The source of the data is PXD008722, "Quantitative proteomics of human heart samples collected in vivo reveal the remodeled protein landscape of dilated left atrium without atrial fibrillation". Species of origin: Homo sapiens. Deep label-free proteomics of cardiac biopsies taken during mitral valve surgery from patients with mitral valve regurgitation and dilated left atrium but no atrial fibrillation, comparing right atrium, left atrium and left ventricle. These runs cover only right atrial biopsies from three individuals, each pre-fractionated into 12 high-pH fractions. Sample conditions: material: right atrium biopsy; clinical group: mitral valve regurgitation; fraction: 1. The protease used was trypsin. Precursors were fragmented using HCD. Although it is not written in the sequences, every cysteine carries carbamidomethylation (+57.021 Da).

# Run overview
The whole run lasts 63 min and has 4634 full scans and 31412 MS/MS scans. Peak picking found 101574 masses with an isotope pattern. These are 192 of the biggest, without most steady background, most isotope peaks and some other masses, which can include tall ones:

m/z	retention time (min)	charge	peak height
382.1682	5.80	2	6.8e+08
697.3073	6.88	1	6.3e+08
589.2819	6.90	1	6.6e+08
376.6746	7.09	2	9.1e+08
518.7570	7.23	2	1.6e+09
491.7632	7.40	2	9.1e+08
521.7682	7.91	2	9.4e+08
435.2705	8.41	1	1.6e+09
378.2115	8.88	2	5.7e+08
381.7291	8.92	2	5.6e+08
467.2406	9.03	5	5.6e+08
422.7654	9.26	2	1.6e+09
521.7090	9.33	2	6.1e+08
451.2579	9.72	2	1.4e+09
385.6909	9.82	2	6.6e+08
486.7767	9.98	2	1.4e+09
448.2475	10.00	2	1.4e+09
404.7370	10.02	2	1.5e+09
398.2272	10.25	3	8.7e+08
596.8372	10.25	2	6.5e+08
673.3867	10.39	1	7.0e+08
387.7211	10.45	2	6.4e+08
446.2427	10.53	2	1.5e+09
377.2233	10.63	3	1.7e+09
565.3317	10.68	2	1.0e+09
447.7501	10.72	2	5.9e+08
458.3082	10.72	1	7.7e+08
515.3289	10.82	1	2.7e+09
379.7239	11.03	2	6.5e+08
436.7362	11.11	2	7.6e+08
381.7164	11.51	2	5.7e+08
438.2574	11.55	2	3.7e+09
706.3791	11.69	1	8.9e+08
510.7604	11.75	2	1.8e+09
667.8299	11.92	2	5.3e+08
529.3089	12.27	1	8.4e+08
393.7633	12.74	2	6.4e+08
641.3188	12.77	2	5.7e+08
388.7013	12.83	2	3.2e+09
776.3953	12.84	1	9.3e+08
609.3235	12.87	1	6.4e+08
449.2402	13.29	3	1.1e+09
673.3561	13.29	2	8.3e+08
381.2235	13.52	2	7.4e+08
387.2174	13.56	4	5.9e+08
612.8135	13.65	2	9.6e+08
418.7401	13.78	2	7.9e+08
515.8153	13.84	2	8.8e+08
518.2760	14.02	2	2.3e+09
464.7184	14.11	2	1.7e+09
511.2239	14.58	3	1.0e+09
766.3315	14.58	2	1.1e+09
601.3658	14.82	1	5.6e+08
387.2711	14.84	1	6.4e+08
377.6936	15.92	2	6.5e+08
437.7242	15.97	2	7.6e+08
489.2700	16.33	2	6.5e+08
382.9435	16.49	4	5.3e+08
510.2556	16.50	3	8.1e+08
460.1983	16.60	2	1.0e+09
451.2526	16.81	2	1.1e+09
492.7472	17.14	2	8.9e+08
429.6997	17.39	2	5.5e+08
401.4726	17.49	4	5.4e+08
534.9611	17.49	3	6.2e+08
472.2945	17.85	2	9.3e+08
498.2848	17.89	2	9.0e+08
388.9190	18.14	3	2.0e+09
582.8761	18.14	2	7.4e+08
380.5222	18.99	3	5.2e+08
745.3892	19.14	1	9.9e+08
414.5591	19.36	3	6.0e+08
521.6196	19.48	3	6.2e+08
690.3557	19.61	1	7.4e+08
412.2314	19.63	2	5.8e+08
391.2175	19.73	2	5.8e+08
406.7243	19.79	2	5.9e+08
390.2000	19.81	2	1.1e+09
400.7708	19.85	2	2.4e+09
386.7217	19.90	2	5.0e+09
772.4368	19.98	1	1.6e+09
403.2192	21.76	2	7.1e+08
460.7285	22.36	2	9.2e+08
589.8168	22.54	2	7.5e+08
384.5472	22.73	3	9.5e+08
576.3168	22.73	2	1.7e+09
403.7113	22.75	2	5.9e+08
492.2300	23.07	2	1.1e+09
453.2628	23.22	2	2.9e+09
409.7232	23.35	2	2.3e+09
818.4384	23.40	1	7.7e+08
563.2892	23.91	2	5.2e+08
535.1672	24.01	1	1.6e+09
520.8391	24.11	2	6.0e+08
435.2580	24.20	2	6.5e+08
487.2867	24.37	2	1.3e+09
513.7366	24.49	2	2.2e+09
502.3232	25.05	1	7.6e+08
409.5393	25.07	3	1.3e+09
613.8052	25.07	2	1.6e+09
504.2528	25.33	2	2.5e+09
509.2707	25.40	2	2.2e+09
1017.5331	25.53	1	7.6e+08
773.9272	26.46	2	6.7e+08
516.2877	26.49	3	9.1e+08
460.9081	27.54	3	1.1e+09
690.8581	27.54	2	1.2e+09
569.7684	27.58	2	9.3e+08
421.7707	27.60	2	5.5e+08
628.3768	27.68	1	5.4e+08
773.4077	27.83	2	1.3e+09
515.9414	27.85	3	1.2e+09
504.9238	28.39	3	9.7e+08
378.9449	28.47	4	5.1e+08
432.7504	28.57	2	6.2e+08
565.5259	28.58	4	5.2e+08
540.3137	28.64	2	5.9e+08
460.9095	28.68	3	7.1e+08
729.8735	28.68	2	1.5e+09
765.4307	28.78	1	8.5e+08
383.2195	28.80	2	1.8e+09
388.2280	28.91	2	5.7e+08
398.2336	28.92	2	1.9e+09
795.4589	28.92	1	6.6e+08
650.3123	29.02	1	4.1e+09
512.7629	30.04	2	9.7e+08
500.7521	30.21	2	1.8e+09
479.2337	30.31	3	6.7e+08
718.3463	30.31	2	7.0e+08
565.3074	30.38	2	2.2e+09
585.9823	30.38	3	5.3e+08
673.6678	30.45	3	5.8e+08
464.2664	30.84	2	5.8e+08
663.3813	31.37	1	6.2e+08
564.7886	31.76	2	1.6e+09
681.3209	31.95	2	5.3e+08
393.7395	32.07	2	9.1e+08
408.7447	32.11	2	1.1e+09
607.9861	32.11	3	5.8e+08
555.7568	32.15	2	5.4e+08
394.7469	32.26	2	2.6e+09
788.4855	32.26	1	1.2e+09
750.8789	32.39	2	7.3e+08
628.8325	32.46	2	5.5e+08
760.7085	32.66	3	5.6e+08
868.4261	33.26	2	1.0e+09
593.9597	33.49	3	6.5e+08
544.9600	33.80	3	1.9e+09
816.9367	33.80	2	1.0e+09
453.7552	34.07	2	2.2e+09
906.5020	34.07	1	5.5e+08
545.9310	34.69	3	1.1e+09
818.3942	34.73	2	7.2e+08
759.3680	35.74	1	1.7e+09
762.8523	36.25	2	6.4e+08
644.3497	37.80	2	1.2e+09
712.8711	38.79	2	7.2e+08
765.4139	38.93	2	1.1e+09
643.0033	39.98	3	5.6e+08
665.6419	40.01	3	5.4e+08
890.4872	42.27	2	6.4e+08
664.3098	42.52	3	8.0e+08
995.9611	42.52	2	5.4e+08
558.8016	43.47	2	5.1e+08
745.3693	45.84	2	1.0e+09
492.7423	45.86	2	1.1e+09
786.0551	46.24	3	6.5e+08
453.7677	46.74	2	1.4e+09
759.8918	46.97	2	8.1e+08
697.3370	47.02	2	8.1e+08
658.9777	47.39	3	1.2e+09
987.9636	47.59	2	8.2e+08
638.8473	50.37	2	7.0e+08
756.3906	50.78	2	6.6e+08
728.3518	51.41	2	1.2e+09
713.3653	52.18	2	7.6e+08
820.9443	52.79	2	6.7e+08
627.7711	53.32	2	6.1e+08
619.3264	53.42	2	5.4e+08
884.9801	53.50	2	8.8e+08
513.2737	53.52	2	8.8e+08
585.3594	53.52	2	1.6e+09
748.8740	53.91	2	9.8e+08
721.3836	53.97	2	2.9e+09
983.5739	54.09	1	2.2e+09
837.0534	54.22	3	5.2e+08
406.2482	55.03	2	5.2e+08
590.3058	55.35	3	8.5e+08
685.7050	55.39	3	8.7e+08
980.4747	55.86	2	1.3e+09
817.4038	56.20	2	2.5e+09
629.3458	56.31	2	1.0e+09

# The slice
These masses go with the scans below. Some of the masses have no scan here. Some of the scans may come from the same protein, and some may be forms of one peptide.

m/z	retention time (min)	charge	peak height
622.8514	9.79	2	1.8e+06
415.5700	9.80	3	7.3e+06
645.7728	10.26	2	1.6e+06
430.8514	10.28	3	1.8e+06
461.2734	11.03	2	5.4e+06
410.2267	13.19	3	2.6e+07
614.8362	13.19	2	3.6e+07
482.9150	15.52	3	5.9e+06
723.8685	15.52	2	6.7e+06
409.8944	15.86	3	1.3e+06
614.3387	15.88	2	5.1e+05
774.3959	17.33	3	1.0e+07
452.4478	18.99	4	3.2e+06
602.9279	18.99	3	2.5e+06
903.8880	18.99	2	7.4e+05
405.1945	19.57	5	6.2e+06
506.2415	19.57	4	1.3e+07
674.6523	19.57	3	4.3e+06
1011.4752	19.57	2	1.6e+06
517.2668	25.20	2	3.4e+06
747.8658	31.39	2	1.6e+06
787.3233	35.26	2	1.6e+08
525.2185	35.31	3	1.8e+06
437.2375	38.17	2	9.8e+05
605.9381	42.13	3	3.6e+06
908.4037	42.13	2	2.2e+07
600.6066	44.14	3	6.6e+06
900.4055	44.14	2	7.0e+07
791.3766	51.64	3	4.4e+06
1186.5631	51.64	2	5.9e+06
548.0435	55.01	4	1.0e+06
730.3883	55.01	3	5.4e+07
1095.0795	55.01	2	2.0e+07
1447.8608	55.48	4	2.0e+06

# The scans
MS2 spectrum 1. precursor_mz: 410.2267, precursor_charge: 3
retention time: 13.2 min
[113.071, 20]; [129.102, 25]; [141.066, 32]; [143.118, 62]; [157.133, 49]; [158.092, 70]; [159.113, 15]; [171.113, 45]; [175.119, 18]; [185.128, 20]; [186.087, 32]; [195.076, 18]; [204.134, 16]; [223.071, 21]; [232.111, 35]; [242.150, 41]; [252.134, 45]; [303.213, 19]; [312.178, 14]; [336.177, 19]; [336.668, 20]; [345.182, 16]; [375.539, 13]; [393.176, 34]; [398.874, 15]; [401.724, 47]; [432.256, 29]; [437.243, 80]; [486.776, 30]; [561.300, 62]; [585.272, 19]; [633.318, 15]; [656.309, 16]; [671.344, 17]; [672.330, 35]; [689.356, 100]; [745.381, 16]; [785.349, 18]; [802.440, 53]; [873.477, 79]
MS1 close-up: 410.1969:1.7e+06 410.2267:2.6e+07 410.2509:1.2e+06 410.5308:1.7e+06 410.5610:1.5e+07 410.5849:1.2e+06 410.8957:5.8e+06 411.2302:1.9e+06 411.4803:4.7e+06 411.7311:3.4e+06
Fragment assignments: y2 303.213; y3 432.256; y4 561.300; y5 689.356; y5^2 345.182; y6 802.440; y6^2 401.724; y7 873.477; y7^2 437.243; y8^2 486.776; b2 186.087; y1-18 129.102; y5-18 671.344; y5-17 672.330; y5-18^2 336.177; y5-17^2 336.668; a2 158.092; internal-AV-28 143.118; internal-AL-28 157.133; internal-AV 171.113; internal-AL 185.128; internal-LQ 242.150
Peptide: NAAVALQEERK (confident, 99%)
Source protein: Isobutyryl-CoA dehydrogenase, mitochondrial (ACAD8, Q9UKU7)

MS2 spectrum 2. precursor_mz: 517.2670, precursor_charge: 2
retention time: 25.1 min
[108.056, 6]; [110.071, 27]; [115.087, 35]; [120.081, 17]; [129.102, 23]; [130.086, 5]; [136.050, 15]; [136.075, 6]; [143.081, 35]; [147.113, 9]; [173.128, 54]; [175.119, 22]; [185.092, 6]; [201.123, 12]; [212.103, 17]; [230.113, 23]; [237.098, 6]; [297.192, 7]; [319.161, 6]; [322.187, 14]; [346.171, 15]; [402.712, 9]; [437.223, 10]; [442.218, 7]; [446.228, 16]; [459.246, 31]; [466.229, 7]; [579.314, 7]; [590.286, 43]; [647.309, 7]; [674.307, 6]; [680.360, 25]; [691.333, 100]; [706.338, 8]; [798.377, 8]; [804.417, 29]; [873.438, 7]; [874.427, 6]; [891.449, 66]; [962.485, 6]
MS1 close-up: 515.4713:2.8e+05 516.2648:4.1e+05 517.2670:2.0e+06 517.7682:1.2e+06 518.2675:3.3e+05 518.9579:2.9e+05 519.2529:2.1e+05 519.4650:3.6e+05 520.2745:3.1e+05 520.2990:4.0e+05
Fragment assignments: y1 175.119; y2 322.187; y3 459.246; y4 590.286; y5 691.333; y5^2 346.171; y6 804.417; y6^2 402.712; y7 891.449; y7^2 446.228; y8 962.485; b2 143.081; b3 230.113; y3-17 442.218; y5-17 674.307; y7-18 873.438; y7-17 874.427; y7-18^2 437.223; b3-18 212.103; a2 115.087; internal-SL-28 173.128; internal-SL 201.123; H immonium 110.071; F immonium 120.081
Peptide: AASLTMHFR (confident, 99%)
Source protein: Synemin (SYNM, O15061)

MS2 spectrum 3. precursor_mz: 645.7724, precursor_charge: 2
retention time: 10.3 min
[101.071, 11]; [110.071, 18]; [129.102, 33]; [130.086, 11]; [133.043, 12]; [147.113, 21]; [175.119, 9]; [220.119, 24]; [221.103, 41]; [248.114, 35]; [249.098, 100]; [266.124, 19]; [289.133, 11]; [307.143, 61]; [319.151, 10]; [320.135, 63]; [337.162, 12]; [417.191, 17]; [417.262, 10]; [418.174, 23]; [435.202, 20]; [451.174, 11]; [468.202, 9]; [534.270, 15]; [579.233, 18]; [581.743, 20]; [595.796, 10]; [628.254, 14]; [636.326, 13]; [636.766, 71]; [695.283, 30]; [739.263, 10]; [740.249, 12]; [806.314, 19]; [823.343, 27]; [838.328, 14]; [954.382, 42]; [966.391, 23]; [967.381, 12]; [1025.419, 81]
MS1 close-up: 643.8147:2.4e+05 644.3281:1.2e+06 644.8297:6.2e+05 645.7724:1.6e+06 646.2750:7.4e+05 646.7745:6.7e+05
Fragment assignments: y1 147.113; y2 307.143; y3 435.202; y4 534.270; y6 823.343; y7 954.382; y8 1025.419; y9^2 581.743; b2 266.124; b3 337.162; b4 468.202; y1-18 129.102; y1-17 130.086; y2-18 289.133; y3-18 417.191; y3-17 418.174; y6-17 806.314; b2-18 248.114; b2-17 249.098; b3-18 319.151; b3-17 320.135; b4-17 451.174; b5-18 579.233; b6-18 739.263; b6-17 740.249; b7-18 838.328; b8-18 966.391; b8-17 967.381; a1 101.071; precursor-18^2 636.766; H immonium 110.071; C(cam) immonium 133.043
Peptide: QHAMQ[+0.9840]CVQCK (fairly confident, 90%)
Source protein: Four and a half LIM domains protein 2 (FHL2, Q14192)

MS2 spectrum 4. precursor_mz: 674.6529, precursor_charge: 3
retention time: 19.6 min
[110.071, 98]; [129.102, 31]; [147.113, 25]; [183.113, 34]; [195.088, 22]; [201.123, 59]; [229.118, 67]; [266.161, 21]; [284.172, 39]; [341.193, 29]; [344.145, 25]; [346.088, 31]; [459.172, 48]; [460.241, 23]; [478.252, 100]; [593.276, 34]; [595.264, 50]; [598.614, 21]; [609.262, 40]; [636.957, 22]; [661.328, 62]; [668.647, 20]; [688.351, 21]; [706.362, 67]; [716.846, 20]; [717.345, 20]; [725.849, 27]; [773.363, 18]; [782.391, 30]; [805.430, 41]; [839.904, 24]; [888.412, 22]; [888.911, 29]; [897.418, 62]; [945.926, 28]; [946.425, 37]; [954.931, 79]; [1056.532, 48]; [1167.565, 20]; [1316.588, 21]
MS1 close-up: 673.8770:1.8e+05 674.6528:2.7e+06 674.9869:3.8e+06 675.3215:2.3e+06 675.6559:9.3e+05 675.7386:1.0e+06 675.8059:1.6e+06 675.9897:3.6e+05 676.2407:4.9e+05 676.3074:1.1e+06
Fragment assignments: y1 147.113; y2 284.172; y3 341.193; y4 478.252; y5 593.276; y6 706.362; y7 805.430; y10 1056.532; y12^2 661.328; y13^2 725.849; y14^2 782.391; y15^2 839.904; y16^2 897.418; y16^3 598.614; y17^2 954.931; y17^3 636.957; b2 229.118; b3 344.145; b4 459.172; b11^2 609.262; b12 1316.588; y1-18 129.102; y2-18 266.161; y4-18 460.241; y6-18 688.351; y11-17 1167.565; y13-18^2 716.846; y16-18^2 888.412; y16-17^2 888.911; y17-18^2 945.926; y17-17^2 946.425; a2 201.123; precursor-18^3 668.647; internal-GH 195.088; internal-DDD 346.088; H immonium 110.071; y13-18^2 iso1 717.345
Peptide: LDDDLEHQGGHVLDHGHK (confident, 99%)
Source protein: Kininogen-1 (KNG1, P01042)

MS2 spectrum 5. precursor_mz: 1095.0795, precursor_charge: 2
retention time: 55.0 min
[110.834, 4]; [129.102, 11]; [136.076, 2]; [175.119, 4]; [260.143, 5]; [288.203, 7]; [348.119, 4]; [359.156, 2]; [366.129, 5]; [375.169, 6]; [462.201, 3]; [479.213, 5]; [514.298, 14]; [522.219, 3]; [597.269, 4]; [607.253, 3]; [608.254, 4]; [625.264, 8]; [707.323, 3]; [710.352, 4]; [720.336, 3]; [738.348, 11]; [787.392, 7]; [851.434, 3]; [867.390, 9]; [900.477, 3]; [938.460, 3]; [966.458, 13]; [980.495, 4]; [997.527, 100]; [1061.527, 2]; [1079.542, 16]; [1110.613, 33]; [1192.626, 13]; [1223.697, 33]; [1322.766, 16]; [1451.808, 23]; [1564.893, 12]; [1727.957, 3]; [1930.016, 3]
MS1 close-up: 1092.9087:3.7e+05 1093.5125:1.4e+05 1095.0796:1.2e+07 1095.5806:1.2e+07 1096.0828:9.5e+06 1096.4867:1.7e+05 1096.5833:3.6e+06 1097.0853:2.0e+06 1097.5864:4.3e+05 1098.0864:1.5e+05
Fragment assignments: y1 175.119; y2 288.203; y4 514.298; y7 787.392; y8 900.477; y9 997.527; y10 1110.613; y11 1223.697; y12 1322.766; y13 1451.808; y14 1564.893; y15 1727.957; y17 1930.016; b2 260.143; b3 375.169; b4 462.201; b5 625.264; b6 738.348; b7 867.390; b8 966.458; b9 1079.542; b10 1192.626; y9-17 980.495; b5-18 607.253; b6-18 720.336; b9-18 1061.527; a5 597.269; a6 710.352; a8 938.460; internal-DSY-18 348.119; internal-DSY 366.129; internal-DSYI 479.213; Y immonium 136.076
Peptide: MKDSYIEVLLPLGSEPELR (confident, 99%)
Source protein: Acyl-coenzyme A thioesterase 9, mitochondrial (ACOT9, Q9Y305)

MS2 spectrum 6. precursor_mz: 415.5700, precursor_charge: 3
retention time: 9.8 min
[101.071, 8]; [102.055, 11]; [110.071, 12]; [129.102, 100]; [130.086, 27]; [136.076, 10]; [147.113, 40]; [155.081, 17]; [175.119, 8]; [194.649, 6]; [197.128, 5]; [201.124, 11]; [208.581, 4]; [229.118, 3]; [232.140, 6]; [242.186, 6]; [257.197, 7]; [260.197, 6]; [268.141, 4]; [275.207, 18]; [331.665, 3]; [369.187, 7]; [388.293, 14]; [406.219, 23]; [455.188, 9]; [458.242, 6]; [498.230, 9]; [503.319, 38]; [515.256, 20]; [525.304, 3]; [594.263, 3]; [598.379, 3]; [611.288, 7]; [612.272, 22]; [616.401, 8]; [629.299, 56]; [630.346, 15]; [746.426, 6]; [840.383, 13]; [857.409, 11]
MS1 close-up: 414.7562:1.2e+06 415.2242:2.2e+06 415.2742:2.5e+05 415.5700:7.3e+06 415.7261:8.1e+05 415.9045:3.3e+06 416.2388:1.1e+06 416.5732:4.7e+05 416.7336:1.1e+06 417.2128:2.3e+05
Fragment assignments: y1 147.113; y2 275.207; y3 388.293; y3^2 194.649; y4 503.319; y5 616.401; b4 515.256; b5 629.299; b7 857.409; y1-18 129.102; y1-17 130.086; y2-18 257.197; b2-17 268.141; b3-17 369.187; b4-17 498.230; b5-18 611.288; b5-17 612.272; b7-17 840.383; a1 101.071; internal-ID-28 201.124; internal-ID 229.118; internal-IK 242.186; E immonium 102.055
Peptide: QRTENIDIKK (confident, 99%)
Source protein: Geranylgeranyl pyrophosphate synthase (GGPS1, O95749)

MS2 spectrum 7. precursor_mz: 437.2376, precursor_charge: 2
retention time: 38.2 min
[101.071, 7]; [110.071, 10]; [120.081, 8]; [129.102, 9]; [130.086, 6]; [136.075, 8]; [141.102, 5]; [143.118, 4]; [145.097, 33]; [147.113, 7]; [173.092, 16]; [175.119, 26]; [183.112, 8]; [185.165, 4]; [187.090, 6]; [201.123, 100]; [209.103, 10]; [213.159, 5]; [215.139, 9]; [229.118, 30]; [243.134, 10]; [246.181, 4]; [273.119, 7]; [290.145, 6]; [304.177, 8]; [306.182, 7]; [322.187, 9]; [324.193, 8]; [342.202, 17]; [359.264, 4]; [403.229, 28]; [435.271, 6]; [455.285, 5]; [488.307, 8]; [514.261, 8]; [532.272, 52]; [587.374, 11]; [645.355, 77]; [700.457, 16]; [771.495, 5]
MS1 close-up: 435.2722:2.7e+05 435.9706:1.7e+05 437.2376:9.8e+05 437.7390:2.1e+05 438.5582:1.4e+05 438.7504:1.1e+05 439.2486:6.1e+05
Fragment assignments: y1 175.119; y2 290.145; y3 403.229; y4 532.272; y5 645.355; b2 229.118; b3 342.202; y2-17 273.119; y4-18 514.261; b3-18 324.193; a2 201.123; internal-LE-28 215.139; internal-LE 243.134
Peptide: DLLEIDR (fairly confident, 85%) or DLLEGQAK (doubtful, 10%)
More than one sequence is compatible with the scan.
Source protein: Transmembrane anterior posterior transformation protein 1 homolog (TAPT1, Q6NXT6)

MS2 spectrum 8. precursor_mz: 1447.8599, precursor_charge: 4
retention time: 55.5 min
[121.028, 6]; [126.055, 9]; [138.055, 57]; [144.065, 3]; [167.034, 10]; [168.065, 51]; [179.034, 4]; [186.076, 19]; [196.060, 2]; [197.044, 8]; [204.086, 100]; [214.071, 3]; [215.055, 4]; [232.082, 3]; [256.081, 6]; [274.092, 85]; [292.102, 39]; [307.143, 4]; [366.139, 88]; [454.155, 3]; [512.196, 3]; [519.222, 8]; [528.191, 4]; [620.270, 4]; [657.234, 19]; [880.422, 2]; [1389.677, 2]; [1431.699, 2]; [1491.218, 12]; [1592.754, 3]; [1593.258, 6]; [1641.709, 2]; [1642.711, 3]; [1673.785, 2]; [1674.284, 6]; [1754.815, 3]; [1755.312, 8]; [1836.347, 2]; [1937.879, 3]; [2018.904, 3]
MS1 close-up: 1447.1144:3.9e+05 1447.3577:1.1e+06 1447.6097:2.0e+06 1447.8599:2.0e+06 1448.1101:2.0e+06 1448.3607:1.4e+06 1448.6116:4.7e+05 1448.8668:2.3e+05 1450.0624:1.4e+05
Fragment assignments: nothing assigned
Peptide: no confident match

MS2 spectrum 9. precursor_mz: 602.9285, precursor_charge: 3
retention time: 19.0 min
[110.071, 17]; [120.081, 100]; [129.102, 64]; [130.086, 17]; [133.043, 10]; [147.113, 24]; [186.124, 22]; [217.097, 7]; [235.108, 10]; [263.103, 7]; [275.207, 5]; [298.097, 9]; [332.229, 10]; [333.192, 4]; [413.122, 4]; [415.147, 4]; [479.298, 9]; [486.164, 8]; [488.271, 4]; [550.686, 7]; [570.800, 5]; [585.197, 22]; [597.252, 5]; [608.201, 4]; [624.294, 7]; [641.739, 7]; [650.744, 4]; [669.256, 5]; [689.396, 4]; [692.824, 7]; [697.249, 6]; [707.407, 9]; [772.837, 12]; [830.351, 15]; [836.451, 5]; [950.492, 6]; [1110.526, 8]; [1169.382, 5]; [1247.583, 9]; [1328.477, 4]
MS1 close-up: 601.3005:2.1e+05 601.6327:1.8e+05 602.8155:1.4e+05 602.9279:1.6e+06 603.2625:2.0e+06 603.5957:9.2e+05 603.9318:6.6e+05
Fragment assignments: y1 147.113; y2 275.207; y3 332.229; y4 479.298; y6 707.407; y7 836.451; y8 950.492; y9 1110.526; y10 1247.583; y10^2 624.294; y11^2 692.824; y12^2 772.837; y13^2 830.351; b2 263.103; b5 697.249; b7^2 486.164; b8^2 550.686; b9^2 608.201; b10 1328.477; y1-18 129.102; y1-17 130.086; y6-18 689.396; a2 235.108; a5 669.256; precursor-17^3 597.252; internal-GK 186.124; internal-CH 298.097; internal-FGK 333.192; internal-DCH 413.122; H immonium 110.071; F immonium 120.081; C(cam) immonium 133.043
Peptide: FDCHHCNES[+27.9949]LFGKK (fairly confident, 90%)
Source protein: Four and a half LIM domains protein 2 (FHL2, Q14192)

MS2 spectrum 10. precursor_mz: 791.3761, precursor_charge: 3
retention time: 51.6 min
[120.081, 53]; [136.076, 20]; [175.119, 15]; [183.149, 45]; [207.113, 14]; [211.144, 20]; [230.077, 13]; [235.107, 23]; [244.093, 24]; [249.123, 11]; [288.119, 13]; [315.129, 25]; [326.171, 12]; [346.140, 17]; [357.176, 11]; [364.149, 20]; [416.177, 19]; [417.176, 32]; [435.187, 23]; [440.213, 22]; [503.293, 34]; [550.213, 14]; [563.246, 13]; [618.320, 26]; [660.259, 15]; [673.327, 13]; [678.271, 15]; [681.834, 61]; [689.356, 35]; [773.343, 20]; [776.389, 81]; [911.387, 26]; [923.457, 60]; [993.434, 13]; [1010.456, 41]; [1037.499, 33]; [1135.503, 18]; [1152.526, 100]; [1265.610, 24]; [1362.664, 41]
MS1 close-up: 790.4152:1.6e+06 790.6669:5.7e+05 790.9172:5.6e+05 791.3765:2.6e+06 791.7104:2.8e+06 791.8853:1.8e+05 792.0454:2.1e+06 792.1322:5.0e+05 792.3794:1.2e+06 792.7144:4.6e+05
Fragment assignments: y1 175.119; y4 503.293; y5 618.320; y6 689.356; y7 776.389; y8 923.457; y9 1037.499; y10 1152.526; y11 1265.610; y12 1362.664; y12^2 681.834; b2 235.107; b8 911.387; b9 1010.456; y10-17 1135.503; y12-17^2 673.327; b9-17 993.434; a2 207.113; internal-PL-28 183.149; internal-PL 211.144; internal-N[+0.9840]N 230.077; internal-DQ 244.093; internal-GQE 315.129; internal-PLN[+0.9840] 326.171; internal-GQET 416.177; internal-PLN[+0.9840]N 440.213; F immonium 120.081; Y immonium 136.076
Peptide: YAFGQETNVPLN[+0.9840]NFSADQVTR (fairly confident, 95%)
Source protein: NADH dehydrogenase [ubiquinone] 1 alpha subcomplex subunit 2 (NDUFA2, O43678)

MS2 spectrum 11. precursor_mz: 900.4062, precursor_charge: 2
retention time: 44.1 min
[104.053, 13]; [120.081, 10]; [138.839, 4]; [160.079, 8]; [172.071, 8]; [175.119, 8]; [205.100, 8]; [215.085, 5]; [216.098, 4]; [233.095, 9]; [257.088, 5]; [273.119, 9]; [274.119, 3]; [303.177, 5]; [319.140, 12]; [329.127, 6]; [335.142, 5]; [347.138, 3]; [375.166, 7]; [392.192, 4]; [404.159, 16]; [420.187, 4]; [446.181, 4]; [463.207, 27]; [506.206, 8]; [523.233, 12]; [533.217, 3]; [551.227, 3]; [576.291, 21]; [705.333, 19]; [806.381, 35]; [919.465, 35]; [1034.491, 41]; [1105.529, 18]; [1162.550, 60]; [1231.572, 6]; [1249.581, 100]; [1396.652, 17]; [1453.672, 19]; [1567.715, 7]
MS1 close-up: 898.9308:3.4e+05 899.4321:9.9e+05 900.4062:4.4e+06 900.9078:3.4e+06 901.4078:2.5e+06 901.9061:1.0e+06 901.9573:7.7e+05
Fragment assignments: y1 175.119; y2 303.177; y3 463.207; y4 576.291; y5 705.333; y6 806.381; y7 919.465; y8 1034.491; y9 1105.529; y10 1162.550; y11 1249.581; y12 1396.652; y13 1453.672; y14 1567.715; b2 233.095; b3 347.138; b4 404.159; b5 551.227; y3-17 446.181; y11-18 1231.572; b2-18 215.085; b3-18 329.127; b5-18 533.217; a2 205.100; a3 319.140; a5 523.233; internal-NG 172.071; internal-TN 216.098; internal-TNG 273.119; internal-TNGF 420.187; M immonium 104.053; F immonium 120.081
Peptide: MTNGFSGADLTEICQR (confident, 99%)
Source protein: Transitional endoplasmic reticulum ATPase (VCP, P55072)

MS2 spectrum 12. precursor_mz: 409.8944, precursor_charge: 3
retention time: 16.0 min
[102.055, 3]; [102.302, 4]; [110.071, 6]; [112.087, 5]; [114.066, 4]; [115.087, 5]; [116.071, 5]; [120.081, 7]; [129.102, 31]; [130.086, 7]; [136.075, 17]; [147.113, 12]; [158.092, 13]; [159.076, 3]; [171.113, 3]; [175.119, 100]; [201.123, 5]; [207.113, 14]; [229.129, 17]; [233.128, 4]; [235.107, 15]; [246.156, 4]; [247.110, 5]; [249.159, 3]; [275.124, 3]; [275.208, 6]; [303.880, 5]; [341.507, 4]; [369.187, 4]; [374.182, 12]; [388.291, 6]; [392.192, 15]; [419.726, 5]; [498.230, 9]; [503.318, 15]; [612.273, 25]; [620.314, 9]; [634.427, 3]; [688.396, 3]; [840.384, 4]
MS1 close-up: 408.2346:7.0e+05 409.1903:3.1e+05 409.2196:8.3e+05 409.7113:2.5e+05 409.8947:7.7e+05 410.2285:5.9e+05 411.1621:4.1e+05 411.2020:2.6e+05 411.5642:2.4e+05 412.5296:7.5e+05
Against scan 6, this peptide measures about 17.03 Da lighter. Recurring here: that scan's y1, y2, y3 and y4. Shifted by that mass: that scan's b4 to 498.230, b5 to 612.273, b7 to 840.384.
Fragment assignments: y1 147.113; y2 275.208; y3 388.291; y4 503.318; b3 369.187; b4 498.230; b5 612.273; b7 840.384; y1-18 129.102; y1-17 130.086; E immonium 102.055; R-17 immonium 112.087
Peptide: [-17.0265]-QRTENIDIKK (confident, 99%)
Source protein: Geranylgeranyl pyrophosphate synthase (GGPS1, O95749)

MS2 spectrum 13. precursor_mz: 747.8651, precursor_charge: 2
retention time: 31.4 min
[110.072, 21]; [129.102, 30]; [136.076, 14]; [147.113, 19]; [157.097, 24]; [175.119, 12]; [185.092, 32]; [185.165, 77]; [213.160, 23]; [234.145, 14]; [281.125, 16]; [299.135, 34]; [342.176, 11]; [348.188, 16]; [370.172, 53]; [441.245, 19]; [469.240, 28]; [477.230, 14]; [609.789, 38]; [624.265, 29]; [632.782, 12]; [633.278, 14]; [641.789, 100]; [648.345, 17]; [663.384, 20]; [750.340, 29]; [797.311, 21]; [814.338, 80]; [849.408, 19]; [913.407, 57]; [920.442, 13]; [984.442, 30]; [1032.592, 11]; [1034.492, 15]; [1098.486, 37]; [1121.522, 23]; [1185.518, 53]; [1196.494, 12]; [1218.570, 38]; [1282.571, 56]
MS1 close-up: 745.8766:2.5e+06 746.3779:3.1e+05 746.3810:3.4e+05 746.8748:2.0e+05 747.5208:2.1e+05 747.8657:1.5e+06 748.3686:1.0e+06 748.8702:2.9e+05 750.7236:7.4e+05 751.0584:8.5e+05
Fragment assignments: y1 147.113; y2 234.145; y3 348.188; y4 477.230; y5 624.265; y6 814.338; y7 913.407; y8 984.442; y9 1098.486; y10 1185.518; y11 1282.571; y11^2 641.789; b2 213.160; y1-18 129.102; y6-64 750.340; y6-17 797.311; y7-64 849.408; y8-64 920.442; y9-64 1034.492; y10-64 1121.522; y11-64 1218.570; y11-64^2 609.789; y11-18^2 632.782; y11-17^2 633.278; b7-18 663.384; a2 185.165; internal-PS-28 157.097; internal-PS 185.092; internal-PSN-18 281.125; internal-PSN 299.135; internal-PSNA 370.172; internal-PSNAV 469.240
Peptide: VLPSNAVW[+3.9949]M[+15.9949]ENSK (fairly confident, 90%)
Source protein: Acyl-coenzyme A thioesterase 9, mitochondrial (ACOT9, Q9Y305)

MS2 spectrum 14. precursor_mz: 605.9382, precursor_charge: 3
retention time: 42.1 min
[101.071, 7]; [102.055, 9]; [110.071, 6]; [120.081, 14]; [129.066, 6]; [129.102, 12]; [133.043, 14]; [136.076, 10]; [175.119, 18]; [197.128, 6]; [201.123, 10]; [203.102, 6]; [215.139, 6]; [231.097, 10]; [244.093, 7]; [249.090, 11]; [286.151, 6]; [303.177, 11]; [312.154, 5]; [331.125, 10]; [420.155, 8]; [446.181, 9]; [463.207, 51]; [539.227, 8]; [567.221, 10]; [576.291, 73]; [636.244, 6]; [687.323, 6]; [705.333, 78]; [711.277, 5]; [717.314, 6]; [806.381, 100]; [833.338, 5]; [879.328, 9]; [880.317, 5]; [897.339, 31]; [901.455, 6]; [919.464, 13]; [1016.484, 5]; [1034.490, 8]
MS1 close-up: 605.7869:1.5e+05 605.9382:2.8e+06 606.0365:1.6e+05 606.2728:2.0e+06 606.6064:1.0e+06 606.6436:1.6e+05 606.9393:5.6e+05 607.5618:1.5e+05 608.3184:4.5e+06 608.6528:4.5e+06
Relative to scan 11, the neutral mass is about 15.99 Da heavier. Shared peaks include that scan's y1, y2, y3, y4, y5, y6, y7 and y8. Moved by the same mass: that scan's b2 to 249.090, b4 to 420.155, b5 to 567.221.
Fragment assignments: y1 175.119; y2 303.177; y3 463.207; y4 576.291; y5 705.333; y6 806.381; y7 919.464; y8 1034.490; b2 249.090; b4 420.155; b5 567.221; b7 711.277; b9 897.339; y2-17 286.151; y3-17 446.181; y5-18 687.323; y7-18 901.455; y8-18 1016.484; b6-18 636.244; b9-64 833.338; b9-18 879.328; b9-17 880.317; a5 539.227; internal-GA 129.066; internal-LT-18 197.128; internal-TE-28 203.102; internal-LT 215.139; internal-TE 231.097; internal-GAD 244.093; internal-SGAD 331.125; Q immonium 101.071; E immonium 102.055; F immonium 120.081; C(cam) immonium 133.043
Peptide: M[+15.9949]TNGFSGADLTEICQR (confident, 99%)
Source protein: Transitional endoplasmic reticulum ATPase (VCP, P55072)

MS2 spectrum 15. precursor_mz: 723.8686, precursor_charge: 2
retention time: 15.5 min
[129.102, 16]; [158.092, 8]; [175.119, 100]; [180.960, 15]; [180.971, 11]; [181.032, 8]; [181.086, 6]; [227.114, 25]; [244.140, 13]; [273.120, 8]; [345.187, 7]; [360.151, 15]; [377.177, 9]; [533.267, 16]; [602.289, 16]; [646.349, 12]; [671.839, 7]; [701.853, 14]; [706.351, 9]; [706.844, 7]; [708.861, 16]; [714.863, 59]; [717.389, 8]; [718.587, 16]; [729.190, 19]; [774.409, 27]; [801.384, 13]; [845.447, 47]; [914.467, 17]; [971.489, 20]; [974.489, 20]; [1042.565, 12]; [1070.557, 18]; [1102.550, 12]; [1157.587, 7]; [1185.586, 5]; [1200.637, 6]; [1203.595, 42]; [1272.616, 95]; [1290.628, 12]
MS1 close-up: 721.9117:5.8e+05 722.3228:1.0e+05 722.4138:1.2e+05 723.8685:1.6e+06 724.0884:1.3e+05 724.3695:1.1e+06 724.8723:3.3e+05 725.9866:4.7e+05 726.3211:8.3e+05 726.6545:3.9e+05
Fragment assignments: y1 175.119; y3 377.177; y5 533.267; y6 646.349; y7 717.389; y8 774.409; y9 845.447; y10 974.489; y11 1102.550; y12 1203.595; b2 244.140; b3 345.187; b5 602.289; b8 801.384; b9 914.467; b10 971.489; b11 1070.557; b12 1157.587; b13 1272.616; y1-17 158.092; y2-17 273.120; y3-17 360.151; y12-18 1185.586; y13-17^2 671.839; b2-17 227.114; a11 1042.565; precursor-18^2 714.863
Peptide: SRTQEAGALGVSDR (confident, 99%)
Source protein: Synemin (SYNM, O15061)

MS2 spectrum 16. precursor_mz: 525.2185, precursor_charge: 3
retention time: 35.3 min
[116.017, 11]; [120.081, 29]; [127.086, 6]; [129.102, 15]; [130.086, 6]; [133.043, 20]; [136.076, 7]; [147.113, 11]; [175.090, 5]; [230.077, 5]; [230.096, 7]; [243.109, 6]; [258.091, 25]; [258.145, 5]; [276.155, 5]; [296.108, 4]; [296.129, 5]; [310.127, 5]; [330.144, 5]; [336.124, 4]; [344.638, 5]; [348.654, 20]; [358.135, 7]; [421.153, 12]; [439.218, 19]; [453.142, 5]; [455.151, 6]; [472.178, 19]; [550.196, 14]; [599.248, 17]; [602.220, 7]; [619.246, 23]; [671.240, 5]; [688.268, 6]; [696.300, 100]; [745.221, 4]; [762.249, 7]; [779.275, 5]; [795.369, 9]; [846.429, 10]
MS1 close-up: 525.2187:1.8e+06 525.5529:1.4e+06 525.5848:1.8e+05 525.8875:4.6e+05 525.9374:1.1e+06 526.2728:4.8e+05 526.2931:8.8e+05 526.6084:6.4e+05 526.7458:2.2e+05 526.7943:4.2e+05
Fragment assignments: y1 147.113; y2 276.155; y3 439.218; y4 599.248; y5 696.300; y5^2 348.654; y6 795.369; b2 230.077; b3 358.135; b4 472.178; b5 619.246; b6 779.275; y1-18 129.102; y1-17 130.086; y2-18 258.145; b4-17 455.151; b5-17 602.220; b6-17 762.249; a3 330.144; internal-PC-28 230.096; internal-NQ 243.109; internal-PC 258.091; internal-PCY 421.153; internal-CYE 453.142; internal-PCYE 550.196; F immonium 120.081; C(cam) immonium 133.043; Y immonium 136.076
Peptide: DNQNFCVPCYEK (confident, 99%)
Source protein: Four and a half LIM domains protein 2 (FHL2, Q14192)

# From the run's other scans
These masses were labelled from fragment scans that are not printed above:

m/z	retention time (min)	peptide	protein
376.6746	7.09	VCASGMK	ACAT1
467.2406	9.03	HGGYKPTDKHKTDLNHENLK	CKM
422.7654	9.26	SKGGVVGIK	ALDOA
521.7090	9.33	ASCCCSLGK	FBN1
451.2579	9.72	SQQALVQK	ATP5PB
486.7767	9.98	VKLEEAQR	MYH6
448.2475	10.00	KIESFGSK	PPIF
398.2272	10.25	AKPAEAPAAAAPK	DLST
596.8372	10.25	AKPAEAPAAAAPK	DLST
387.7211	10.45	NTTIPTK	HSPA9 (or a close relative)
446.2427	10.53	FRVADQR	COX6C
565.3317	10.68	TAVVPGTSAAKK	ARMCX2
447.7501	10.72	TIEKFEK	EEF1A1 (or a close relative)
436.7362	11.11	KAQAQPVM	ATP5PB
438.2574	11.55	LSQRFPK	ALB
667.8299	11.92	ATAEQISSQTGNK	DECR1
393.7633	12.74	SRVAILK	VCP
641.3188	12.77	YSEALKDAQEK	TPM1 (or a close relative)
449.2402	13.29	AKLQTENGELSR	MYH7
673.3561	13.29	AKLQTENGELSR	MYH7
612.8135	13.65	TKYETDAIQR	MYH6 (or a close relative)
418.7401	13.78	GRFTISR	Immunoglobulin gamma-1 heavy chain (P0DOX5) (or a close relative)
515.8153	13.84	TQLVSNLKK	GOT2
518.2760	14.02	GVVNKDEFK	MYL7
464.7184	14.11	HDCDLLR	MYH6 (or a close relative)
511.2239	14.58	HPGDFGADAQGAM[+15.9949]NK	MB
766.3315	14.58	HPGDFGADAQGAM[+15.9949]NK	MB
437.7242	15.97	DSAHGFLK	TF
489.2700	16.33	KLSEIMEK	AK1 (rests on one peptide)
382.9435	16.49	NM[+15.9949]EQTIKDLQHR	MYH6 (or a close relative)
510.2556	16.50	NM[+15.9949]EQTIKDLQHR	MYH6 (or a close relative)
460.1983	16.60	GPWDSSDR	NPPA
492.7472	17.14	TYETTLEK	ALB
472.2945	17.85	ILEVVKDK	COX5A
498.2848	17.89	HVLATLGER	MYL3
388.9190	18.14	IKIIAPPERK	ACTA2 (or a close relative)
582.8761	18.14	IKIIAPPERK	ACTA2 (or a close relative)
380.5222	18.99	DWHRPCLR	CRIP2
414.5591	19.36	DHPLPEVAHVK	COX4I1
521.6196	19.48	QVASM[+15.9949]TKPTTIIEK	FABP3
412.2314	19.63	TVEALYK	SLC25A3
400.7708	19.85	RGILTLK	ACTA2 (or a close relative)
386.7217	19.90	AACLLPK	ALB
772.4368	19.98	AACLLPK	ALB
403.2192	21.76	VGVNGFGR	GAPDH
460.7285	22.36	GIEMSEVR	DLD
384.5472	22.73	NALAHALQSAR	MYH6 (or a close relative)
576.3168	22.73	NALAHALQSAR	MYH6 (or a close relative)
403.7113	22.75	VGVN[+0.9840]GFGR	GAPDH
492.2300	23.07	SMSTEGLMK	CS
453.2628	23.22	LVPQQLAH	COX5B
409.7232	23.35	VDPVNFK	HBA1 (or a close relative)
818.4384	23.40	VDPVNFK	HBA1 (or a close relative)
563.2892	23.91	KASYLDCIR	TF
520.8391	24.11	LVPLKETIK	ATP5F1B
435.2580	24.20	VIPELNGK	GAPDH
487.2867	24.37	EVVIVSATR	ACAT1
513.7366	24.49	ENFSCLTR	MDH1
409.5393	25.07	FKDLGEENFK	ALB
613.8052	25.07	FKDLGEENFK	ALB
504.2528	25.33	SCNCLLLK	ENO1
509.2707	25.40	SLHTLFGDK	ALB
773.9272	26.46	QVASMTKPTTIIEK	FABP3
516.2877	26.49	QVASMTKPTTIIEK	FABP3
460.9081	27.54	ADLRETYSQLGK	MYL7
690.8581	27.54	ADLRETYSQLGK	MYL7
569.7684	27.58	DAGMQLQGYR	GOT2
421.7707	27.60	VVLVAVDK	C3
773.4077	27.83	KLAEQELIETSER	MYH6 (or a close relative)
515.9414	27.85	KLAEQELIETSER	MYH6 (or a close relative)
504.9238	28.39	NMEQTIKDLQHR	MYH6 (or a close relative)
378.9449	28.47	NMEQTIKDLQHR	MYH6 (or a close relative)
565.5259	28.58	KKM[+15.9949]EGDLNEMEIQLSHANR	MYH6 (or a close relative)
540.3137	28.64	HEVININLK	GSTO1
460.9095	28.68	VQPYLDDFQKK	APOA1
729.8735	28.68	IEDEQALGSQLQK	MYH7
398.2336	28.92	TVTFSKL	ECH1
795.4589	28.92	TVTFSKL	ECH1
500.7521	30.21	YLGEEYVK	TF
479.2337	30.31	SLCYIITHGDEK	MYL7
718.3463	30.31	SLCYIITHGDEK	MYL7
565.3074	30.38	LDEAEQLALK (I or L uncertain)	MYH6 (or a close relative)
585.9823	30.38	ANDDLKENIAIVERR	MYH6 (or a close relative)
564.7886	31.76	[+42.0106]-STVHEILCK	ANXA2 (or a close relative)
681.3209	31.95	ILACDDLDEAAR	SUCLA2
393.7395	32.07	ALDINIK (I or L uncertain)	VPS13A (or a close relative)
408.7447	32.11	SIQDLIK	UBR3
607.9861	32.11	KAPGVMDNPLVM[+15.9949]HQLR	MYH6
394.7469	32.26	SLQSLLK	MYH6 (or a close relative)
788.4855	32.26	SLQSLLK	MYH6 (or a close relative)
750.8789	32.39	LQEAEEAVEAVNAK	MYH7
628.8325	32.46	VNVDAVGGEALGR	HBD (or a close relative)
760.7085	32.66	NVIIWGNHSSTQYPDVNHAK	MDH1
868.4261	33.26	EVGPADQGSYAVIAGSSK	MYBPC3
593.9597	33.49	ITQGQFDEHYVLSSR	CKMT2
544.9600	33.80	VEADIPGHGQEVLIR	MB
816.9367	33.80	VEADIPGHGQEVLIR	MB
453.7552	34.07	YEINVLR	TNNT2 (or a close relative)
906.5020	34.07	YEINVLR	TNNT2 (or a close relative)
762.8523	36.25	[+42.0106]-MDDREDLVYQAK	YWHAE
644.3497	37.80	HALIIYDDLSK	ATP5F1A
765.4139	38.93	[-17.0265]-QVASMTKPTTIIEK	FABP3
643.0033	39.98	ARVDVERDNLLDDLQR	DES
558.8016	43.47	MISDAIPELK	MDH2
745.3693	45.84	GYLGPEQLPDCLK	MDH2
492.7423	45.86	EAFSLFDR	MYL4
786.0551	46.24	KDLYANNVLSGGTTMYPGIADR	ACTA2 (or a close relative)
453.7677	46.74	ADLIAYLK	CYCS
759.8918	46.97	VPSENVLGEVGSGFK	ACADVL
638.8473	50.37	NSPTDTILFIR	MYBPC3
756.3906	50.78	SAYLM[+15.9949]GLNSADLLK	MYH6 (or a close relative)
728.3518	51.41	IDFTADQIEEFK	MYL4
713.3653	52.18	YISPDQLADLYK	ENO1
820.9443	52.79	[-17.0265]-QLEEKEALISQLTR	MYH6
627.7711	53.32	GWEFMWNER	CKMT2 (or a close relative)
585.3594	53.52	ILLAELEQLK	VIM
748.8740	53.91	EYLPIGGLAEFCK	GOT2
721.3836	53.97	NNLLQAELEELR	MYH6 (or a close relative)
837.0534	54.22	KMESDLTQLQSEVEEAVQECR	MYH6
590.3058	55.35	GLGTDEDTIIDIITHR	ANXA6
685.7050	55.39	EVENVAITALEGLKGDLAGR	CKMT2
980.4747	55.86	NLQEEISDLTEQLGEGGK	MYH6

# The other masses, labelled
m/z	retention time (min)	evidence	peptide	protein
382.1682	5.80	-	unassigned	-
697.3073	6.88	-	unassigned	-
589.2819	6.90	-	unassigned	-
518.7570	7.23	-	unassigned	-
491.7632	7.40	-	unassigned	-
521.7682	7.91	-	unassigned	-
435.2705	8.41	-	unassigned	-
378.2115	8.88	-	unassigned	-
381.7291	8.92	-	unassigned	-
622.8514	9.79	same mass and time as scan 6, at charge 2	QRTENIDIKK	GGPS1
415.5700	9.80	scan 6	QRTENIDIKK	GGPS1
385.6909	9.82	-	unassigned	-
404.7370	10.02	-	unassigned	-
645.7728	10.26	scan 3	QHAMQ[+0.9840]CVQCK	FHL2
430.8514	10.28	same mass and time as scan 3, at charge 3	QHAMQ[+0.9840]CVQCK	FHL2
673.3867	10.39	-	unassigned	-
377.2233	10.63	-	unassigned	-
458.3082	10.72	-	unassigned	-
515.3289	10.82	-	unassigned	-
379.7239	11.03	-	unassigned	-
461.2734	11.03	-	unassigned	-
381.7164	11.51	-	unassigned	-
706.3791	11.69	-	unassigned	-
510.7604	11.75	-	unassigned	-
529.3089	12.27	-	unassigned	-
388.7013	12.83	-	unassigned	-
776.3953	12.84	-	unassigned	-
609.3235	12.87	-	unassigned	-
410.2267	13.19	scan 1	NAAVALQEERK	ACAD8
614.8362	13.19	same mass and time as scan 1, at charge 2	NAAVALQEERK	ACAD8
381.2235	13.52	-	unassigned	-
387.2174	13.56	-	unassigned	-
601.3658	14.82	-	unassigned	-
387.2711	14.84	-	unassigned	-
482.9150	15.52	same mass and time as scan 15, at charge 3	SRTQEAGALGVSDR	SYNM
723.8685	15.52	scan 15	SRTQEAGALGVSDR	SYNM
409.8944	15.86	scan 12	[-17.0265]-QRTENIDIKK	GGPS1
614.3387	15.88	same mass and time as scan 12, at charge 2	[-17.0265]-QRTENIDIKK	GGPS1
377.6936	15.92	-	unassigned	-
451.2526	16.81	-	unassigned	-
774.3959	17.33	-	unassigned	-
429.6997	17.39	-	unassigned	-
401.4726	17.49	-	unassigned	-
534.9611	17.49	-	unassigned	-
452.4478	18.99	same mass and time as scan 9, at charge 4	FDCHHCNES[+27.9949]LFGKK	FHL2
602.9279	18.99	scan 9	FDCHHCNES[+27.9949]LFGKK	FHL2
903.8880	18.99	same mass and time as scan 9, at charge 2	FDCHHCNES[+27.9949]LFGKK	FHL2
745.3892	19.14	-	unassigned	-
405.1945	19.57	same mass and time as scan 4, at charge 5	LDDDLEHQGGHVLDHGHK	KNG1
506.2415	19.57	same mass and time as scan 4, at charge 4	LDDDLEHQGGHVLDHGHK	KNG1
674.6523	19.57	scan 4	LDDDLEHQGGHVLDHGHK	KNG1
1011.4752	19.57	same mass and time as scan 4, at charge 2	LDDDLEHQGGHVLDHGHK	KNG1
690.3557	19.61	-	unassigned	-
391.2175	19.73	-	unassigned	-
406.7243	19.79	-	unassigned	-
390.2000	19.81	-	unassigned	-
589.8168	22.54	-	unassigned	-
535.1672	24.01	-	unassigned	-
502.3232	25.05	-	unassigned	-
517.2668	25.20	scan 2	AASLTMHFR	SYNM
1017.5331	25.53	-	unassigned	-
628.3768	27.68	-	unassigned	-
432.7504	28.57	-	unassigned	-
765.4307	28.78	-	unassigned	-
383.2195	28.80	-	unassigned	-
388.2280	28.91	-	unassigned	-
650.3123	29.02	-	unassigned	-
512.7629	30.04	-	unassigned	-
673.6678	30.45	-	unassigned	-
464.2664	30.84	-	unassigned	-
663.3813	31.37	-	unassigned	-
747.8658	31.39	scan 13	VLPSNAVW[+3.9949]M[+15.9949]ENSK	ACOT9
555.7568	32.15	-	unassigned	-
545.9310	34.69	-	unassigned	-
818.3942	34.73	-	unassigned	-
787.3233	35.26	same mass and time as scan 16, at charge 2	DNQNFCVPCYEK	FHL2
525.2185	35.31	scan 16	DNQNFCVPCYEK	FHL2
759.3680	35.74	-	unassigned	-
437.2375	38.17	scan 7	DLLEIDR	TAPT1
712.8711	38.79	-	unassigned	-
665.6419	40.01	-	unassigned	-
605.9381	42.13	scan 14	M[+15.9949]TNGFSGADLTEICQR	VCP
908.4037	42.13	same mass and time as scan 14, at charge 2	M[+15.9949]TNGFSGADLTEICQR	VCP
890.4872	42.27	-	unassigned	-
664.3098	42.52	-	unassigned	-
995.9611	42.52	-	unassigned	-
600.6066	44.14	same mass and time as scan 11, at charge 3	MTNGFSGADLTEICQR	VCP
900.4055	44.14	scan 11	MTNGFSGADLTEICQR	VCP
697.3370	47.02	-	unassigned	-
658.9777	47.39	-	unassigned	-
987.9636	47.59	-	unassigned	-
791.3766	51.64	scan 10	YAFGQETNVPLN[+0.9840]NFSADQVTR	NDUFA2
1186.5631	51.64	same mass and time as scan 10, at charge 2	YAFGQETNVPLN[+0.9840]NFSADQVTR	NDUFA2
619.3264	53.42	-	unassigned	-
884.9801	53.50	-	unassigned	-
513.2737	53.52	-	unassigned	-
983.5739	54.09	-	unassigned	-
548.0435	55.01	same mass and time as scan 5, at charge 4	MKDSYIEVLLPLGSEPELR	ACOT9
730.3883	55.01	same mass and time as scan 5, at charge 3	MKDSYIEVLLPLGSEPELR	ACOT9
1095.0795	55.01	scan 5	MKDSYIEVLLPLGSEPELR	ACOT9
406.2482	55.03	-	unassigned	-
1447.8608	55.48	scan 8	unassigned	-
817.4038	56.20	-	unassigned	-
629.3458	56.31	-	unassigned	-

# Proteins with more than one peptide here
- Scans 2 and 15: 2 peptides of Synemin (SYNM, O15061). These scans cover residues 159-167 and 1474-1487 of its 1565 residues.
- Scans 3, 9 and 16: 3 peptides of Four and a half LIM domains protein 2 (FHL2, Q14192). These scans cover residues 5-18 and 145-166 of its 279 residues.
- Scans 5 and 13: 2 peptides of Acyl-coenzyme A thioesterase 9, mitochondrial (ACOT9, Q9Y305). These scans cover residues 83-101 and 280-292 of its 439 residues.